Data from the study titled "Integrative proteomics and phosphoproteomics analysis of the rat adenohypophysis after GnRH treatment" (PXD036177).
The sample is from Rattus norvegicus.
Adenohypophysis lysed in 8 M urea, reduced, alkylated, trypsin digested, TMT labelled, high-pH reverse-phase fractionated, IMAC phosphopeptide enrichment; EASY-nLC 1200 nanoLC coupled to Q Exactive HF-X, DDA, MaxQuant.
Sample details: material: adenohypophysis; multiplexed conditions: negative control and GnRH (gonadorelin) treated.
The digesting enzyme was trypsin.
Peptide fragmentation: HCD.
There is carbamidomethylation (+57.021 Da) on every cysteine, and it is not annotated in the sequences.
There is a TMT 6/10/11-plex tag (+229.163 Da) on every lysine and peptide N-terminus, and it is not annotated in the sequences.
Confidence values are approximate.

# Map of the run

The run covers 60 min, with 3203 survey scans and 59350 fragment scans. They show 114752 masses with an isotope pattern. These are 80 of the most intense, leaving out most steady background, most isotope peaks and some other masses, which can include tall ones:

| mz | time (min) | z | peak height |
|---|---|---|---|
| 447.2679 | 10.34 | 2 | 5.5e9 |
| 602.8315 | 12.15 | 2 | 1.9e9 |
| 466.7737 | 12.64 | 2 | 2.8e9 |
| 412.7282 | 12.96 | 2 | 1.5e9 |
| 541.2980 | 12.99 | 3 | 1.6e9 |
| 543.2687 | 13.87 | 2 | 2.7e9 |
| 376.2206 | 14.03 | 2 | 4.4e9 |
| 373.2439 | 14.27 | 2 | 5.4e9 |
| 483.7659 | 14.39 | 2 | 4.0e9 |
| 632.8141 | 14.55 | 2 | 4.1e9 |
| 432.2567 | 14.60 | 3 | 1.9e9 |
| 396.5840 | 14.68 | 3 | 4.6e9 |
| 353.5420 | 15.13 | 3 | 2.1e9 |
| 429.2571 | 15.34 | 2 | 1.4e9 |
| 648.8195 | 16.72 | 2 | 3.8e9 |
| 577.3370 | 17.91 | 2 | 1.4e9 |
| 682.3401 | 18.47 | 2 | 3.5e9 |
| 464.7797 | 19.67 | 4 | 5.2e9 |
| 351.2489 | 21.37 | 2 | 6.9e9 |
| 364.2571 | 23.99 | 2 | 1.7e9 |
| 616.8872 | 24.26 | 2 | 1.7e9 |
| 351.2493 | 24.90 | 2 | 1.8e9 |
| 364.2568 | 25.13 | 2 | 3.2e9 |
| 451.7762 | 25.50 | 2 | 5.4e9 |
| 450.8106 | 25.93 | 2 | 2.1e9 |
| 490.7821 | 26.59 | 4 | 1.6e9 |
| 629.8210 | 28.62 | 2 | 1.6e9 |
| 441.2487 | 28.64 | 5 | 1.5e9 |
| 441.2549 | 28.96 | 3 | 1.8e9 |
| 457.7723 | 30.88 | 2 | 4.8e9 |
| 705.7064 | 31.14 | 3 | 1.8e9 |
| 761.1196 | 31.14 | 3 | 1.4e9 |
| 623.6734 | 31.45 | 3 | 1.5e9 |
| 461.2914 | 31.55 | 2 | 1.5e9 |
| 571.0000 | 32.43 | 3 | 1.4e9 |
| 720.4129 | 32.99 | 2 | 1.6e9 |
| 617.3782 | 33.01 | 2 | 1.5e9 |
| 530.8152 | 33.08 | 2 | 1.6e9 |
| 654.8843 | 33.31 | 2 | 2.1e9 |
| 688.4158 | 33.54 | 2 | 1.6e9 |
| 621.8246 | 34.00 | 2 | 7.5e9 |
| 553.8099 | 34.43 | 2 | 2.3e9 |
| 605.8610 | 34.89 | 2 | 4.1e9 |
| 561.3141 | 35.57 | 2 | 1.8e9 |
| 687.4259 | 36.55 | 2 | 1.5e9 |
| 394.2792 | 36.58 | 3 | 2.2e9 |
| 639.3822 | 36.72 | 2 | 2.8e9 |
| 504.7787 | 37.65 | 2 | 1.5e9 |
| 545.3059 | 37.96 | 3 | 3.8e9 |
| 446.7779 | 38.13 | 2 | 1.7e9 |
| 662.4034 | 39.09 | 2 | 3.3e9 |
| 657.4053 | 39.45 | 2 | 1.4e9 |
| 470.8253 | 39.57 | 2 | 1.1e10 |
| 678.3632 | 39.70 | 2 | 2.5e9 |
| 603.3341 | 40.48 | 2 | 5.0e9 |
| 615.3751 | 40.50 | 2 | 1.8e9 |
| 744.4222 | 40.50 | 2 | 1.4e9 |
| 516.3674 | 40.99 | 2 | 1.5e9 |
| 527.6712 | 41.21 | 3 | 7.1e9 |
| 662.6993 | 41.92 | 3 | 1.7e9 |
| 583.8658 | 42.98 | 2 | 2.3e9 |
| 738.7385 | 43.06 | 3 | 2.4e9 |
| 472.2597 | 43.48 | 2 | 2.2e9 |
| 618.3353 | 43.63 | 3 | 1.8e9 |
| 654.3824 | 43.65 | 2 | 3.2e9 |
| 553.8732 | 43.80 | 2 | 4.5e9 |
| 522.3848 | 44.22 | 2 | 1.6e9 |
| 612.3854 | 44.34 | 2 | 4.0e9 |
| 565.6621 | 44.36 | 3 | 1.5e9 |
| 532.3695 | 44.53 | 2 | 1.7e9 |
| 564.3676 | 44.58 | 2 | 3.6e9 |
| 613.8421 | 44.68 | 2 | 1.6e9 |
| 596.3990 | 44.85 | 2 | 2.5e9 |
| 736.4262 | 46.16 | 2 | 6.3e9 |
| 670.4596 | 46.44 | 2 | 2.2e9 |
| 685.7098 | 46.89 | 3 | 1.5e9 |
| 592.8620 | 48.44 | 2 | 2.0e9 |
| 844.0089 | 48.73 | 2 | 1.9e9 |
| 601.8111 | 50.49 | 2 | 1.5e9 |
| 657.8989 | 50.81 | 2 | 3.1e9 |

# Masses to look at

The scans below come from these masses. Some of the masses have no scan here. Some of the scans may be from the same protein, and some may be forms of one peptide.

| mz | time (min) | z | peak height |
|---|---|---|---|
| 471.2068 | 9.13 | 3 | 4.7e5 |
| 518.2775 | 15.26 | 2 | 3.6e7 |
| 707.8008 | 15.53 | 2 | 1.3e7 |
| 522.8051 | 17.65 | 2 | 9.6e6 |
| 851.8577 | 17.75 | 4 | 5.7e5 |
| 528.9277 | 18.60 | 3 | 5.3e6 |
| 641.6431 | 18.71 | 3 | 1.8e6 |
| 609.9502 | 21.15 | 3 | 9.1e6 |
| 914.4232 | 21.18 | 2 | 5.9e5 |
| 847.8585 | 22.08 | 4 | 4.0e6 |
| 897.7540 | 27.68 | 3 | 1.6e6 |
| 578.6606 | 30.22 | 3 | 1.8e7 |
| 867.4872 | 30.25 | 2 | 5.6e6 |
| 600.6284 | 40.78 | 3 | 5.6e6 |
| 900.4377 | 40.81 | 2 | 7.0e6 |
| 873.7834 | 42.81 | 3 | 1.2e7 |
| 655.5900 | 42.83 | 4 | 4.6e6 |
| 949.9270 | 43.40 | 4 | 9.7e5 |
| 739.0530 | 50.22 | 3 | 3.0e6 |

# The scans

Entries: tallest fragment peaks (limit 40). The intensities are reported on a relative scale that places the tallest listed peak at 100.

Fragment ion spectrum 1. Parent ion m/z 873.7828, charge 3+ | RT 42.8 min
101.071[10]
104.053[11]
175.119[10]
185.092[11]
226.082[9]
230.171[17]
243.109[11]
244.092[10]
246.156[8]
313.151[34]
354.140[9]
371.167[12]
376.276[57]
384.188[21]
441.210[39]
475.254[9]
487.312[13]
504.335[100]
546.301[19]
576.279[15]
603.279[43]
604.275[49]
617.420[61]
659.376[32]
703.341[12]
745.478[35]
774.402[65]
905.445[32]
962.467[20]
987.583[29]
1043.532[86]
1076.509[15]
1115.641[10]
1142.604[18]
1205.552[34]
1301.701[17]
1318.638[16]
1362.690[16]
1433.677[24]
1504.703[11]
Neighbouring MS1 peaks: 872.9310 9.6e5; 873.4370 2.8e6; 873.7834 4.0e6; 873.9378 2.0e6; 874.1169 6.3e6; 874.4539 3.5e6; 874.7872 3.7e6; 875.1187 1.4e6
Assigned peaks: 376.276 = y1, 504.335 = y2, 617.420 = y3, 745.478 = y4, 987.583 = y6, 1115.641 = y7, 1301.701 = y9, 475.254 = b2, 659.376 = b4, 774.402 = b5, 905.445 = b6, 962.467 = b7, 1076.509 = b8, 1205.552 = b9, 1318.638 = b10, 1504.703 = b12, 487.312 = y2-NH3, 226.082 = NE-H2O internal, 243.109 = QN internal, 244.092 = NE internal, 371.167 = QNQ internal, 101.071 = Q immonium, 104.053 = M immonium, 230.171 = whole tag
ID: NMALDMGNEIDAQNQQIQK - near certain, 99%
Protein: Synaptosomal-associated protein 23 (Snap23, O70377)

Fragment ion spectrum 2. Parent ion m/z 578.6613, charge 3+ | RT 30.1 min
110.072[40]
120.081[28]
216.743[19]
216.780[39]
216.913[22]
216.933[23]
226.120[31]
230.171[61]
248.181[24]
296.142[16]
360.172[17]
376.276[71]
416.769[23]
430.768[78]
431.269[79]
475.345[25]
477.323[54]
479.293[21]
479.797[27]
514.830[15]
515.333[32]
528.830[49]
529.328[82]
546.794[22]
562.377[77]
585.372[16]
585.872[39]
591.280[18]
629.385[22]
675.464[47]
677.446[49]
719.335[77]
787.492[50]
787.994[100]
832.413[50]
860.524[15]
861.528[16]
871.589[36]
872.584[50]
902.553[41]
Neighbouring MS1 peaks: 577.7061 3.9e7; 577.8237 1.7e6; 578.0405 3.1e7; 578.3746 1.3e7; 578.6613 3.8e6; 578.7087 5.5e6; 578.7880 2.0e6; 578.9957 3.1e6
Assigned peaks: 376.276 = y1, 477.323 = y2, 677.446 = y4, 902.553 = y6, 591.280 = b3, 719.335 = b4, 832.413 = b5, 787.492 = y5-H2O, 230.171 = whole tag
ID: CSNQLPQSITK - near certain, 99%
Protein: Fibrillin-1 (Fbn1, A6HPX0)
Likely co-fragmented peptide: SKGEPVISVK (3+, m/z 577.71): 475.345 = y2, 562.377 = y3, 675.464 = y4, 860.524 = b4, 871.589 = y6

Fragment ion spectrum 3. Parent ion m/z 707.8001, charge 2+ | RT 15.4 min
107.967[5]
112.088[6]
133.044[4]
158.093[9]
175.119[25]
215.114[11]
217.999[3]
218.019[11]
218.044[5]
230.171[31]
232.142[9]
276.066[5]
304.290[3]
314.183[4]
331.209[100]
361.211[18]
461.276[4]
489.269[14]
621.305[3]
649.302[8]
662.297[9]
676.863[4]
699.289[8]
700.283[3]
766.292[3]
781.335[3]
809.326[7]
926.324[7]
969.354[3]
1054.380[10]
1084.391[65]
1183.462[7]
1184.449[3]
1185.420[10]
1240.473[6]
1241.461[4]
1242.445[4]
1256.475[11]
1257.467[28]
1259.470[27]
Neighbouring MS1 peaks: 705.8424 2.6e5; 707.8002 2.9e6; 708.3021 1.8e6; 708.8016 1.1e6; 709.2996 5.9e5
Assigned peaks: 175.119 = y1, 232.142 = y2, 331.209 = y3, 766.292 = y6, 926.324 = y7, 1054.380 = y8, 361.211 = b1, 489.269 = b2, 649.302 = b3, 809.326 = b4, 969.354 = b5, 1084.391 = b6, 1183.462 = b7, 1240.473 = b8, 158.093 = y1-NH3, 215.114 = y2-NH3, 314.183 = y3-NH3, 461.276 = a2, 621.305 = a3, 781.335 = a4, 699.289 = parent-NH3++, 276.066 = CD internal, 112.088 = R-NH3 immonium, 133.044 = C(cam) immonium, 230.171 = whole tag
ID: MQCCCDVGR - near certain, 99%
Protein: Fibrillin-1 (Fbn1, A6HPX0)

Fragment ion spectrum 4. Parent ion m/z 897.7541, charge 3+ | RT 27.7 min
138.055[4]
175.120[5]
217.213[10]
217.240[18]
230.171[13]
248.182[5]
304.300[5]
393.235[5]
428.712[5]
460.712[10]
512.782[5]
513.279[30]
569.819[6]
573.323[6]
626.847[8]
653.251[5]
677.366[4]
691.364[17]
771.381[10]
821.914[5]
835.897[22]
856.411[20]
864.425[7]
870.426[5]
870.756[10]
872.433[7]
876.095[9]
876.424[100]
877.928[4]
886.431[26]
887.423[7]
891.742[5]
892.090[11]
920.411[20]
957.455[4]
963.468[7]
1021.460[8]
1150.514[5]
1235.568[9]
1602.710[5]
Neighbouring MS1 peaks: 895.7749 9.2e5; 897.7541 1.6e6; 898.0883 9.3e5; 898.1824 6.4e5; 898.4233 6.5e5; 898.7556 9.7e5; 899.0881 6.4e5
Assigned peaks: 175.120 = y1, 653.251 = y5, 920.411 = y8, 460.712 = y8++, 1021.460 = y9, 1150.514 = y10, 393.235 = b1, 513.279 = b4++, 569.819 = b5++, 626.847 = b6++, 691.364 = b7++, 771.381 = b8++, 835.897 = b9++, 886.431 = b10++, 963.468 = b12++, 856.411 = y8-CH4SO, 428.712 = y8-CH4SO++, 957.455 = y9-CH4SO, 1602.710 = y14-CH4SO, 876.424 = parent-CH4SO+++, 891.742 = parent-H2O+++, 892.090 = parent-NH3+++, 230.171 = whole tag
ID: YCKDINECETPGICM[Oxidation]NGR - near certain, 99%
Protein: Fibrillin-1 (Fbn1, A6HPX0)

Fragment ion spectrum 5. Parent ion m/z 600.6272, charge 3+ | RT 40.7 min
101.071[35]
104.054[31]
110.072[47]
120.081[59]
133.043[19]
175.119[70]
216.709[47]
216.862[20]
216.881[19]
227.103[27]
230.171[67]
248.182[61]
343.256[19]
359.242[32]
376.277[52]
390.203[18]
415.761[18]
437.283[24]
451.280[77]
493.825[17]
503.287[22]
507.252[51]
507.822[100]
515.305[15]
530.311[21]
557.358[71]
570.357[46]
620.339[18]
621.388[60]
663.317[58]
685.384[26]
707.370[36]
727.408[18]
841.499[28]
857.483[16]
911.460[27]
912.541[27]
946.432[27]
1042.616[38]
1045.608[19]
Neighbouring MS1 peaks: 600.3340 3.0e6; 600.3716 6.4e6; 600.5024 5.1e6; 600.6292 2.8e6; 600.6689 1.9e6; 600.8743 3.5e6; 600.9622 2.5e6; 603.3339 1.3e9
Assigned peaks: 175.119 = y1, 507.252 = y5, 620.339 = y6, 707.370 = y7, 911.460 = y9, 390.203 = b1, 503.287 = b2, 663.317 = b3, 946.432 = b6, 120.081 = F immonium, 133.043 = C(cam) immonium, 230.171 = whole tag
ID: CLCPEGFSLSSTGR - near certain, 99%
Protein: Fibrillin-1 (Fbn1, A6HPX0)

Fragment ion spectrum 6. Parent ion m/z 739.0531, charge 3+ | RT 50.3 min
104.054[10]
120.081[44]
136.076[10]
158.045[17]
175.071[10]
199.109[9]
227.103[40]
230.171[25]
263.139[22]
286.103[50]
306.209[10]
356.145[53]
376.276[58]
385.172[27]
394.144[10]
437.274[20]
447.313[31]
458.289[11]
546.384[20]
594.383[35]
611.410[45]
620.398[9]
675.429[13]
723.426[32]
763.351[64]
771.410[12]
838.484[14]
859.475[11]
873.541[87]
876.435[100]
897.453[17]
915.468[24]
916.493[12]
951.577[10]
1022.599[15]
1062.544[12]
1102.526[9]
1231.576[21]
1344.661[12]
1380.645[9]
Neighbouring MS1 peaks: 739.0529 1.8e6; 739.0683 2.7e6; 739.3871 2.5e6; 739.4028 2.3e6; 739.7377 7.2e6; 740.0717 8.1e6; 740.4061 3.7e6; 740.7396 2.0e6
Assigned peaks: 376.276 = y1, 447.313 = y2, 594.383 = y3, 723.426 = y4, 458.289 = b2, 771.410 = b5, 915.468 = b7, 1062.544 = b8, 897.453 = b7-H2O, 394.144 = FMD internal, 104.054 = M immonium, 120.081 = F immonium, 230.171 = whole tag
ID: VEPTDGSFMDAIEFAK - near certain, 99%
Protein: Hydroxyacid-oxoacid transhydrogenase, mitochondrial (Adhfe1, Q4QQW3)

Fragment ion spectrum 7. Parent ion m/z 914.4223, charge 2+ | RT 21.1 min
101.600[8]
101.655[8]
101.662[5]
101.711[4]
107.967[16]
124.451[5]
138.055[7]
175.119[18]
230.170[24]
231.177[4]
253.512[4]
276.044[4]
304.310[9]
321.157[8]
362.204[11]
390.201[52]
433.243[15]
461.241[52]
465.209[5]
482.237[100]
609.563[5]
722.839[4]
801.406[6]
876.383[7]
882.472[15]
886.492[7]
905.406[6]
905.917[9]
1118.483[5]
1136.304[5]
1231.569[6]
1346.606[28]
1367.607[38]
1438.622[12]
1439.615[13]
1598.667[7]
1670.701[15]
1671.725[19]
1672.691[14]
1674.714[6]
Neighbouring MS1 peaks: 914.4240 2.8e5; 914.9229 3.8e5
Assigned peaks: 175.119 = y1, 482.237 = y4, 1367.607 = y12, 1438.622 = y13, 390.201 = b1, 461.241 = b2, 876.383 = b6, 1118.483 = b8, 1231.569 = b9, 1346.606 = b10, 321.157 = y2-NH3, 465.209 = y4-NH3, 362.204 = a1, 433.243 = a2, 905.406 = parent-H2O++, 905.917 = parent-NH3++, 230.170 = whole tag, 231.177 = whole tag M+1, 1439.615 = y13 M+1
ID: CAPGTCQNLDGSYR - near certain, 99%
Protein: Fibrillin-1 (Fbn1, A6HPX0)

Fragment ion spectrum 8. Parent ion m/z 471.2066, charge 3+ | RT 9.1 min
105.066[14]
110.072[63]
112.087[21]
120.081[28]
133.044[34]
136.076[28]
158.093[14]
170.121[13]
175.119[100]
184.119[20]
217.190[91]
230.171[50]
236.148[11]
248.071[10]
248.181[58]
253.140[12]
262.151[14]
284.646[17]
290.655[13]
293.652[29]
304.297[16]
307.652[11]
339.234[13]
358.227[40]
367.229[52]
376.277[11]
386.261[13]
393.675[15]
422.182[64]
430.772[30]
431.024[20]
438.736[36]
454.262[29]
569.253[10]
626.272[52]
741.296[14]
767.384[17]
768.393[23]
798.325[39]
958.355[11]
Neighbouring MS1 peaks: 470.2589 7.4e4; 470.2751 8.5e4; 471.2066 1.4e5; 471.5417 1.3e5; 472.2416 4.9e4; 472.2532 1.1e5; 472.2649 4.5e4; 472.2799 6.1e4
Assigned peaks: 175.119 = y1, 262.151 = y2, 422.182 = y3, 569.253 = y4, 626.272 = y5, 741.296 = y6, 798.325 = y7, 958.355 = y8, 367.229 = b1, 184.119 = b1++, 454.262 = b2, 307.652 = b3++, 393.675 = b5++, 158.093 = y1-NH3, 339.234 = a1, 248.071 = SC internal, 110.072 = H immonium, 112.087 = R-NH3 immonium, 120.081 = F immonium, 133.044 = C(cam) immonium, 230.171 = whole tag
ID: HSCGDGFCSR - near certain, 99%
Protein: Fibrillin-1 (Fbn1, A6HPX0)

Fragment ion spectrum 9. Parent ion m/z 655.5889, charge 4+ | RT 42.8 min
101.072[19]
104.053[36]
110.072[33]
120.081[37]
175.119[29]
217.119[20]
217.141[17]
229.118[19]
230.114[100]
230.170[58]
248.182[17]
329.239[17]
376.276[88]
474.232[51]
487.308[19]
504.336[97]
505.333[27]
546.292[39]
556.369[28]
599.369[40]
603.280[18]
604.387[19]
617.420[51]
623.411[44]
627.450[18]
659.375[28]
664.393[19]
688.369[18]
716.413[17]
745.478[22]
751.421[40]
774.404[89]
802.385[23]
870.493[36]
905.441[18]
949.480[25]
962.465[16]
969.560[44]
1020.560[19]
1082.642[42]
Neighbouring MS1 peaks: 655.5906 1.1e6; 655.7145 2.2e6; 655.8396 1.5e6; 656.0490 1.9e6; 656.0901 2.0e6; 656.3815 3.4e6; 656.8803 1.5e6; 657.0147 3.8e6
Same neutral mass as scan 1, at another charge and at about the same time. Recurring here: that scan's b4, b5, b6, b7, y1, y2, y3 and y4.
Assigned peaks: 376.276 = y1, 504.336 = y2, 617.420 = y3, 745.478 = y4, 546.292 = b3, 659.375 = b4, 774.404 = b5, 905.441 = b6, 962.465 = b7, 487.308 = y2-NH3, 101.072 = Q immonium, 104.053 = M immonium, 230.170 = whole tag
ID: NMALDMGNEIDAQNQQIQK - near certain, 99%
Protein: Synaptosomal-associated protein 23 (Snap23, O70377)

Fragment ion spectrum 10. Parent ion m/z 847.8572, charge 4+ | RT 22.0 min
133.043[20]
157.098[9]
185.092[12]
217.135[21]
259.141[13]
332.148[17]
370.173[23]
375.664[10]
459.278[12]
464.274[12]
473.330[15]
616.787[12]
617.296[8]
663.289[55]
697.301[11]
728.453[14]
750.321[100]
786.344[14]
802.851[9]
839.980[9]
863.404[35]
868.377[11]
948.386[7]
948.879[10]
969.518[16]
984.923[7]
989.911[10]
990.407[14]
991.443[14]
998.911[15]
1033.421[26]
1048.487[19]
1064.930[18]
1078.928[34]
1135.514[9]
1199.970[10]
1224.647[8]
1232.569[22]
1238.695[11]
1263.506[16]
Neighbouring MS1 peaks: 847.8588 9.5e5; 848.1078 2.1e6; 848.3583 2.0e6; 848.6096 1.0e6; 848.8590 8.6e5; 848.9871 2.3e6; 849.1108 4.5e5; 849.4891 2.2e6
Assigned peaks: 663.289 = y6, 332.148 = y6++, 750.321 = y7, 375.664 = y7++, 863.404 = y8, 1048.487 = y10, 1135.514 = y11, 1232.569 = y12, 616.787 = y12++, 786.344 = b5, 697.301 = b10++, 802.851 = b12++, 868.377 = b13++, 948.386 = b14++, 998.911 = b15++, 1078.928 = b16++, 1263.506 = b20++, 989.911 = b15-H2O++, 157.098 = PS-CO internal, 185.092 = PS internal, 370.173 = PSGQ internal, 133.043 = C(cam) immonium, 990.407 = b15-H2O++ M+1
ID: HSCGDGFCSRPNMCTCPSGQISPSCGSR - very likely, 90%
Protein: Fibrillin-1 (Fbn1, A6HPX0)

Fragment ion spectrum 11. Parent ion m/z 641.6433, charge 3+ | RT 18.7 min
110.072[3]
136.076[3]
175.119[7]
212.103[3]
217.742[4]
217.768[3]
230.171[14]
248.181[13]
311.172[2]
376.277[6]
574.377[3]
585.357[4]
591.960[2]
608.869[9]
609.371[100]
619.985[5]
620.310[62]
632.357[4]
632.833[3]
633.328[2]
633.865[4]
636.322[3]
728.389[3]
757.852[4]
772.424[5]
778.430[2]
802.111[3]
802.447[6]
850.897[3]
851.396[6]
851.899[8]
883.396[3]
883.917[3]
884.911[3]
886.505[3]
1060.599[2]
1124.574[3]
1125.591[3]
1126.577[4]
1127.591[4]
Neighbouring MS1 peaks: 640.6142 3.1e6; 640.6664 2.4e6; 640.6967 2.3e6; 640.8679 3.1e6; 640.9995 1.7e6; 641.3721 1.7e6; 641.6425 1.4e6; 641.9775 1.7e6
Assigned peaks: 175.119 = y1, 851.396 = y7-H2O, 620.310 = parent-CH4SO+++, 136.076 = Y immonium, 230.171 = whole tag
ID: KM[Oxidation]CCCSYNIGR - toss-up, 60%
Protein: Fibrillin-1 (Fbn1, A6HPX0), if the peptide is right

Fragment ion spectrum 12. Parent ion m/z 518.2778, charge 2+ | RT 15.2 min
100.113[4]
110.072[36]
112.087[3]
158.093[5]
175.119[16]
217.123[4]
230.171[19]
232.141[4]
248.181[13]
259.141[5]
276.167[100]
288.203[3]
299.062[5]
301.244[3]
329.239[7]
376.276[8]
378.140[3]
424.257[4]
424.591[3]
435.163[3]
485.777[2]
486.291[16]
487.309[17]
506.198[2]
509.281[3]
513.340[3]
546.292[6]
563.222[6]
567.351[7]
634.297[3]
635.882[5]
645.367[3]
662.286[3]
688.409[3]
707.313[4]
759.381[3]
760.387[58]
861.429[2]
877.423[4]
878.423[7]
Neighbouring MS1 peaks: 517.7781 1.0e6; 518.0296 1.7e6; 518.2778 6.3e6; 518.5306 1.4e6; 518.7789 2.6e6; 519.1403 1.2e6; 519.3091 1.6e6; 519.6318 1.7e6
Assigned peaks: 175.119 = y1, 276.167 = y2, 707.313 = y6, 329.239 = b1, 546.292 = b3, 760.387 = b5, 861.429 = b6, 158.093 = y1-NH3, 259.141 = y2-NH3, 301.244 = a1, 112.087 = R-NH3 immonium, 230.171 = whole tag
ID: VGCVDTR - toss-up, 60%
Protein: Fibrillin-1 (Fbn1, A6HPX0), if the peptide is right

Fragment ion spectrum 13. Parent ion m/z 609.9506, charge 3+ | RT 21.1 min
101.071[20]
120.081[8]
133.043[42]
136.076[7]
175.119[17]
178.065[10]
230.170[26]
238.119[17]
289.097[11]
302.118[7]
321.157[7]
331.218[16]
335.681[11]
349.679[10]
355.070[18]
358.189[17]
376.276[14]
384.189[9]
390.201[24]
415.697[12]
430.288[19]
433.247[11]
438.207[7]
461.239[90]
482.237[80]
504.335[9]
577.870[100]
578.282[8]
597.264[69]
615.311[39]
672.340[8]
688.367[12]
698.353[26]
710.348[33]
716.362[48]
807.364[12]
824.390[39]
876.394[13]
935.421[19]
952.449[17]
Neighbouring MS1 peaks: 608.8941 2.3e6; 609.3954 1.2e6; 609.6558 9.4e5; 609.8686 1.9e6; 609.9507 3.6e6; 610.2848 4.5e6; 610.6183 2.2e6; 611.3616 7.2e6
The same neutral mass as scan 7, in a different charge state and at about the same time. Recurring here: scan 7's b1, b2, b6, y1 and y4.
Assigned peaks: 175.119 = y1, 482.237 = y4, 597.264 = y5, 710.348 = y6, 824.390 = y7, 952.449 = y8, 390.201 = b1, 461.239 = b2, 615.311 = b4, 716.362 = b5, 876.394 = b6, 321.157 = y2-NH3, 807.364 = y7-NH3, 935.421 = y8-NH3, 698.353 = b5-H2O, 433.247 = a2, 688.367 = a5, 289.097 = CQ internal, 101.071 = Q immonium, 133.043 = C(cam) immonium, 136.076 = Y immonium, 230.170 = whole tag
ID: CAPGTCQNLDGSYR - near certain, 99%
Protein: Fibrillin-1 (Fbn1, A6HPX0)

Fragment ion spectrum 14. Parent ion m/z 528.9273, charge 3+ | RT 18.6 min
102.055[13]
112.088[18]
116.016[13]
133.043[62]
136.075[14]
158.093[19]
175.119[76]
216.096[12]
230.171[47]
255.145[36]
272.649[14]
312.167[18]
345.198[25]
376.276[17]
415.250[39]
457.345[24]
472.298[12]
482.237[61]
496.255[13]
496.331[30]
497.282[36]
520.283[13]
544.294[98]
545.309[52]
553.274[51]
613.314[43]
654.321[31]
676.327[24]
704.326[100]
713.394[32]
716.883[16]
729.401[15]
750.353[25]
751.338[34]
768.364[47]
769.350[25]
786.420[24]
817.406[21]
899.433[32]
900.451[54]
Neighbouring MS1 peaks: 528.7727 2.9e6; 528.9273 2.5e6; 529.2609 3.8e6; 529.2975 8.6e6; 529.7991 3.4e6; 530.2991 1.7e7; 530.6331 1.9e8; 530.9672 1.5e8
Assigned peaks: 175.119 = y1, 482.237 = y4, 553.274 = y5, 654.321 = y6, 768.364 = y7, 415.250 = b2, 544.294 = b3, 704.326 = b4, 817.406 = b5, 158.093 = y1-NH3, 750.353 = y7-H2O, 751.338 = y7-NH3, 676.327 = a4, 216.096 = NT internal, 102.055 = E immonium, 112.088 = R-NH3 immonium, 133.043 = C(cam) immonium, 136.075 = Y immonium, 230.171 = whole tag
ID: NAECINTAGSYR - near certain, 99%
Protein: Fibrillin-1 (Fbn1, A6HPX0)

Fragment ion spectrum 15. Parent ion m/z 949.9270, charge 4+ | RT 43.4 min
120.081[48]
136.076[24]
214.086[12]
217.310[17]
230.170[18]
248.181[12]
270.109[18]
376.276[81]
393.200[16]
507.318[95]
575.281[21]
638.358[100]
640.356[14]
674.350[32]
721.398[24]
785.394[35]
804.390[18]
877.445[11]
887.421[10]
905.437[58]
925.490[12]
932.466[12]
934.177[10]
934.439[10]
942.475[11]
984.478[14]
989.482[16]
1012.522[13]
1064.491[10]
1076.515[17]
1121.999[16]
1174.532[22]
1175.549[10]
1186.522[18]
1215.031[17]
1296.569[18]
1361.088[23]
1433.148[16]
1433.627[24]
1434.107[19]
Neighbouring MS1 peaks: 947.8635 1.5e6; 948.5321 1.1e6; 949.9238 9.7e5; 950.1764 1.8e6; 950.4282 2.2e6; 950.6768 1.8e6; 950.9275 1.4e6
Assigned peaks: -
ID: unidentified

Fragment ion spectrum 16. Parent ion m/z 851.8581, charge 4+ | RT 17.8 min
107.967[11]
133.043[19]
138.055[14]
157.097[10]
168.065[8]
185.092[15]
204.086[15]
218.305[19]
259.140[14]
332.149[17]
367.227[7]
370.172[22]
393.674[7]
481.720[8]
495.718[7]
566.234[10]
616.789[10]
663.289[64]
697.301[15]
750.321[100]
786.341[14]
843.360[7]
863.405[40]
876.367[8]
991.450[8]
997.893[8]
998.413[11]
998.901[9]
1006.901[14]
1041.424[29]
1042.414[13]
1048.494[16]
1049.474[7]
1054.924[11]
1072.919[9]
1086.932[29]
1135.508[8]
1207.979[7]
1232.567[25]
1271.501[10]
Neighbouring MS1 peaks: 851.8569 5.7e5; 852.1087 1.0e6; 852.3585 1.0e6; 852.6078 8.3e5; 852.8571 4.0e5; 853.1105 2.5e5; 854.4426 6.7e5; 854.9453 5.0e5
Relative to scan 10, the neutral mass is about 16.00 Da heavier. The peaks in common include scan 10's y6, y6++, y7, y8, y10, y11, y12 and y12++. Shifted by that mass, divided by the ion's charge: that scan's b13++ to 876.367, b15++ to 1006.901, b16++ to 1086.932, b20++ to 1271.501.
Assigned peaks: 566.234 = y5, 663.289 = y6, 332.149 = y6++, 750.321 = y7, 863.405 = y8, 991.450 = y9, 1048.494 = y10, 1135.508 = y11, 1232.567 = y12, 616.789 = y12++, 1207.979 = y21++, 367.227 = b1, 786.341 = b5, 393.674 = b5++, 843.360 = b6, 495.718 = b7++, 697.301 = b10++, 876.367 = b13++, 1006.901 = b15++, 1086.932 = b16++, 1271.501 = b20++, 997.893 = b15-H2O++, 157.097 = PS-CO internal, 185.092 = PS internal, 370.172 = PSGQ internal, 133.043 = C(cam) immonium
ID: HSCGDGFCSRPNM[Oxidation]CTCPSGQISPSCGSR - near certain, 99%
Protein: Fibrillin-1 (Fbn1, A6HPX0)

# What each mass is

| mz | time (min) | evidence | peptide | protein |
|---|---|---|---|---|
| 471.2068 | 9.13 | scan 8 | HSCGDGFCSR | Fbn1 |
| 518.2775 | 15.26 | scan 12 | VGCVDTR (uncertain) | Fbn1, if the peptide is right |
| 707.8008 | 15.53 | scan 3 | MQCCCDVGR | Fbn1 |
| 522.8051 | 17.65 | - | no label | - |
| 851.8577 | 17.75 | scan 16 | HSCGDGFCSRPNM[Oxidation]CTCPSGQISPSCGSR | Fbn1 |
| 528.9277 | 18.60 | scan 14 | NAECINTAGSYR | Fbn1 |
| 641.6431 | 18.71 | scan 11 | KM[Oxidation]CCCSYNIGR (uncertain) | Fbn1, if the peptide is right |
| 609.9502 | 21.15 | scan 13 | CAPGTCQNLDGSYR | Fbn1 |
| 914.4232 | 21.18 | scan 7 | CAPGTCQNLDGSYR | Fbn1 |
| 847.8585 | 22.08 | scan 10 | HSCGDGFCSRPNMCTCPSGQISPSCGSR | Fbn1 |
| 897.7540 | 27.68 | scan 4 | YCKDINECETPGICM[Oxidation]NGR | Fbn1 |
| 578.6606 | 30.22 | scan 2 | CSNQLPQSITK | Fbn1 |
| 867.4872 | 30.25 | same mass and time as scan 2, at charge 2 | CSNQLPQSITK | Fbn1 |
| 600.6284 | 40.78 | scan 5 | CLCPEGFSLSSTGR | Fbn1 |
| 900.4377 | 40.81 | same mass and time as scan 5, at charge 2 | CLCPEGFSLSSTGR | Fbn1 |
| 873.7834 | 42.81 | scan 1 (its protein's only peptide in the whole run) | NMALDMGNEIDAQNQQIQK | Snap23 (rests on one peptide) |
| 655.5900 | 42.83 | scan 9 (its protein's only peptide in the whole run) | NMALDMGNEIDAQNQQIQK | Snap23 (rests on one peptide) |
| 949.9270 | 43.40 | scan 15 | no label | - |
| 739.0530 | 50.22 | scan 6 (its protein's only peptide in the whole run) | VEPTDGSFMDAIEFAK | Adhfe1 (rests on one peptide) |

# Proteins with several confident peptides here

- Scans 2, 3, 4, 5, 7, 8, 10, 13, 14 and 16: 8 peptides of Fibrillin-1 (Fbn1, A6HPX0). These scans cover residues 87-114, 345-364, 611-628, 1822-1833, 1985-1998 and 2039-2052 of its 2872 residues. Scans 11 and 12 may belong here too.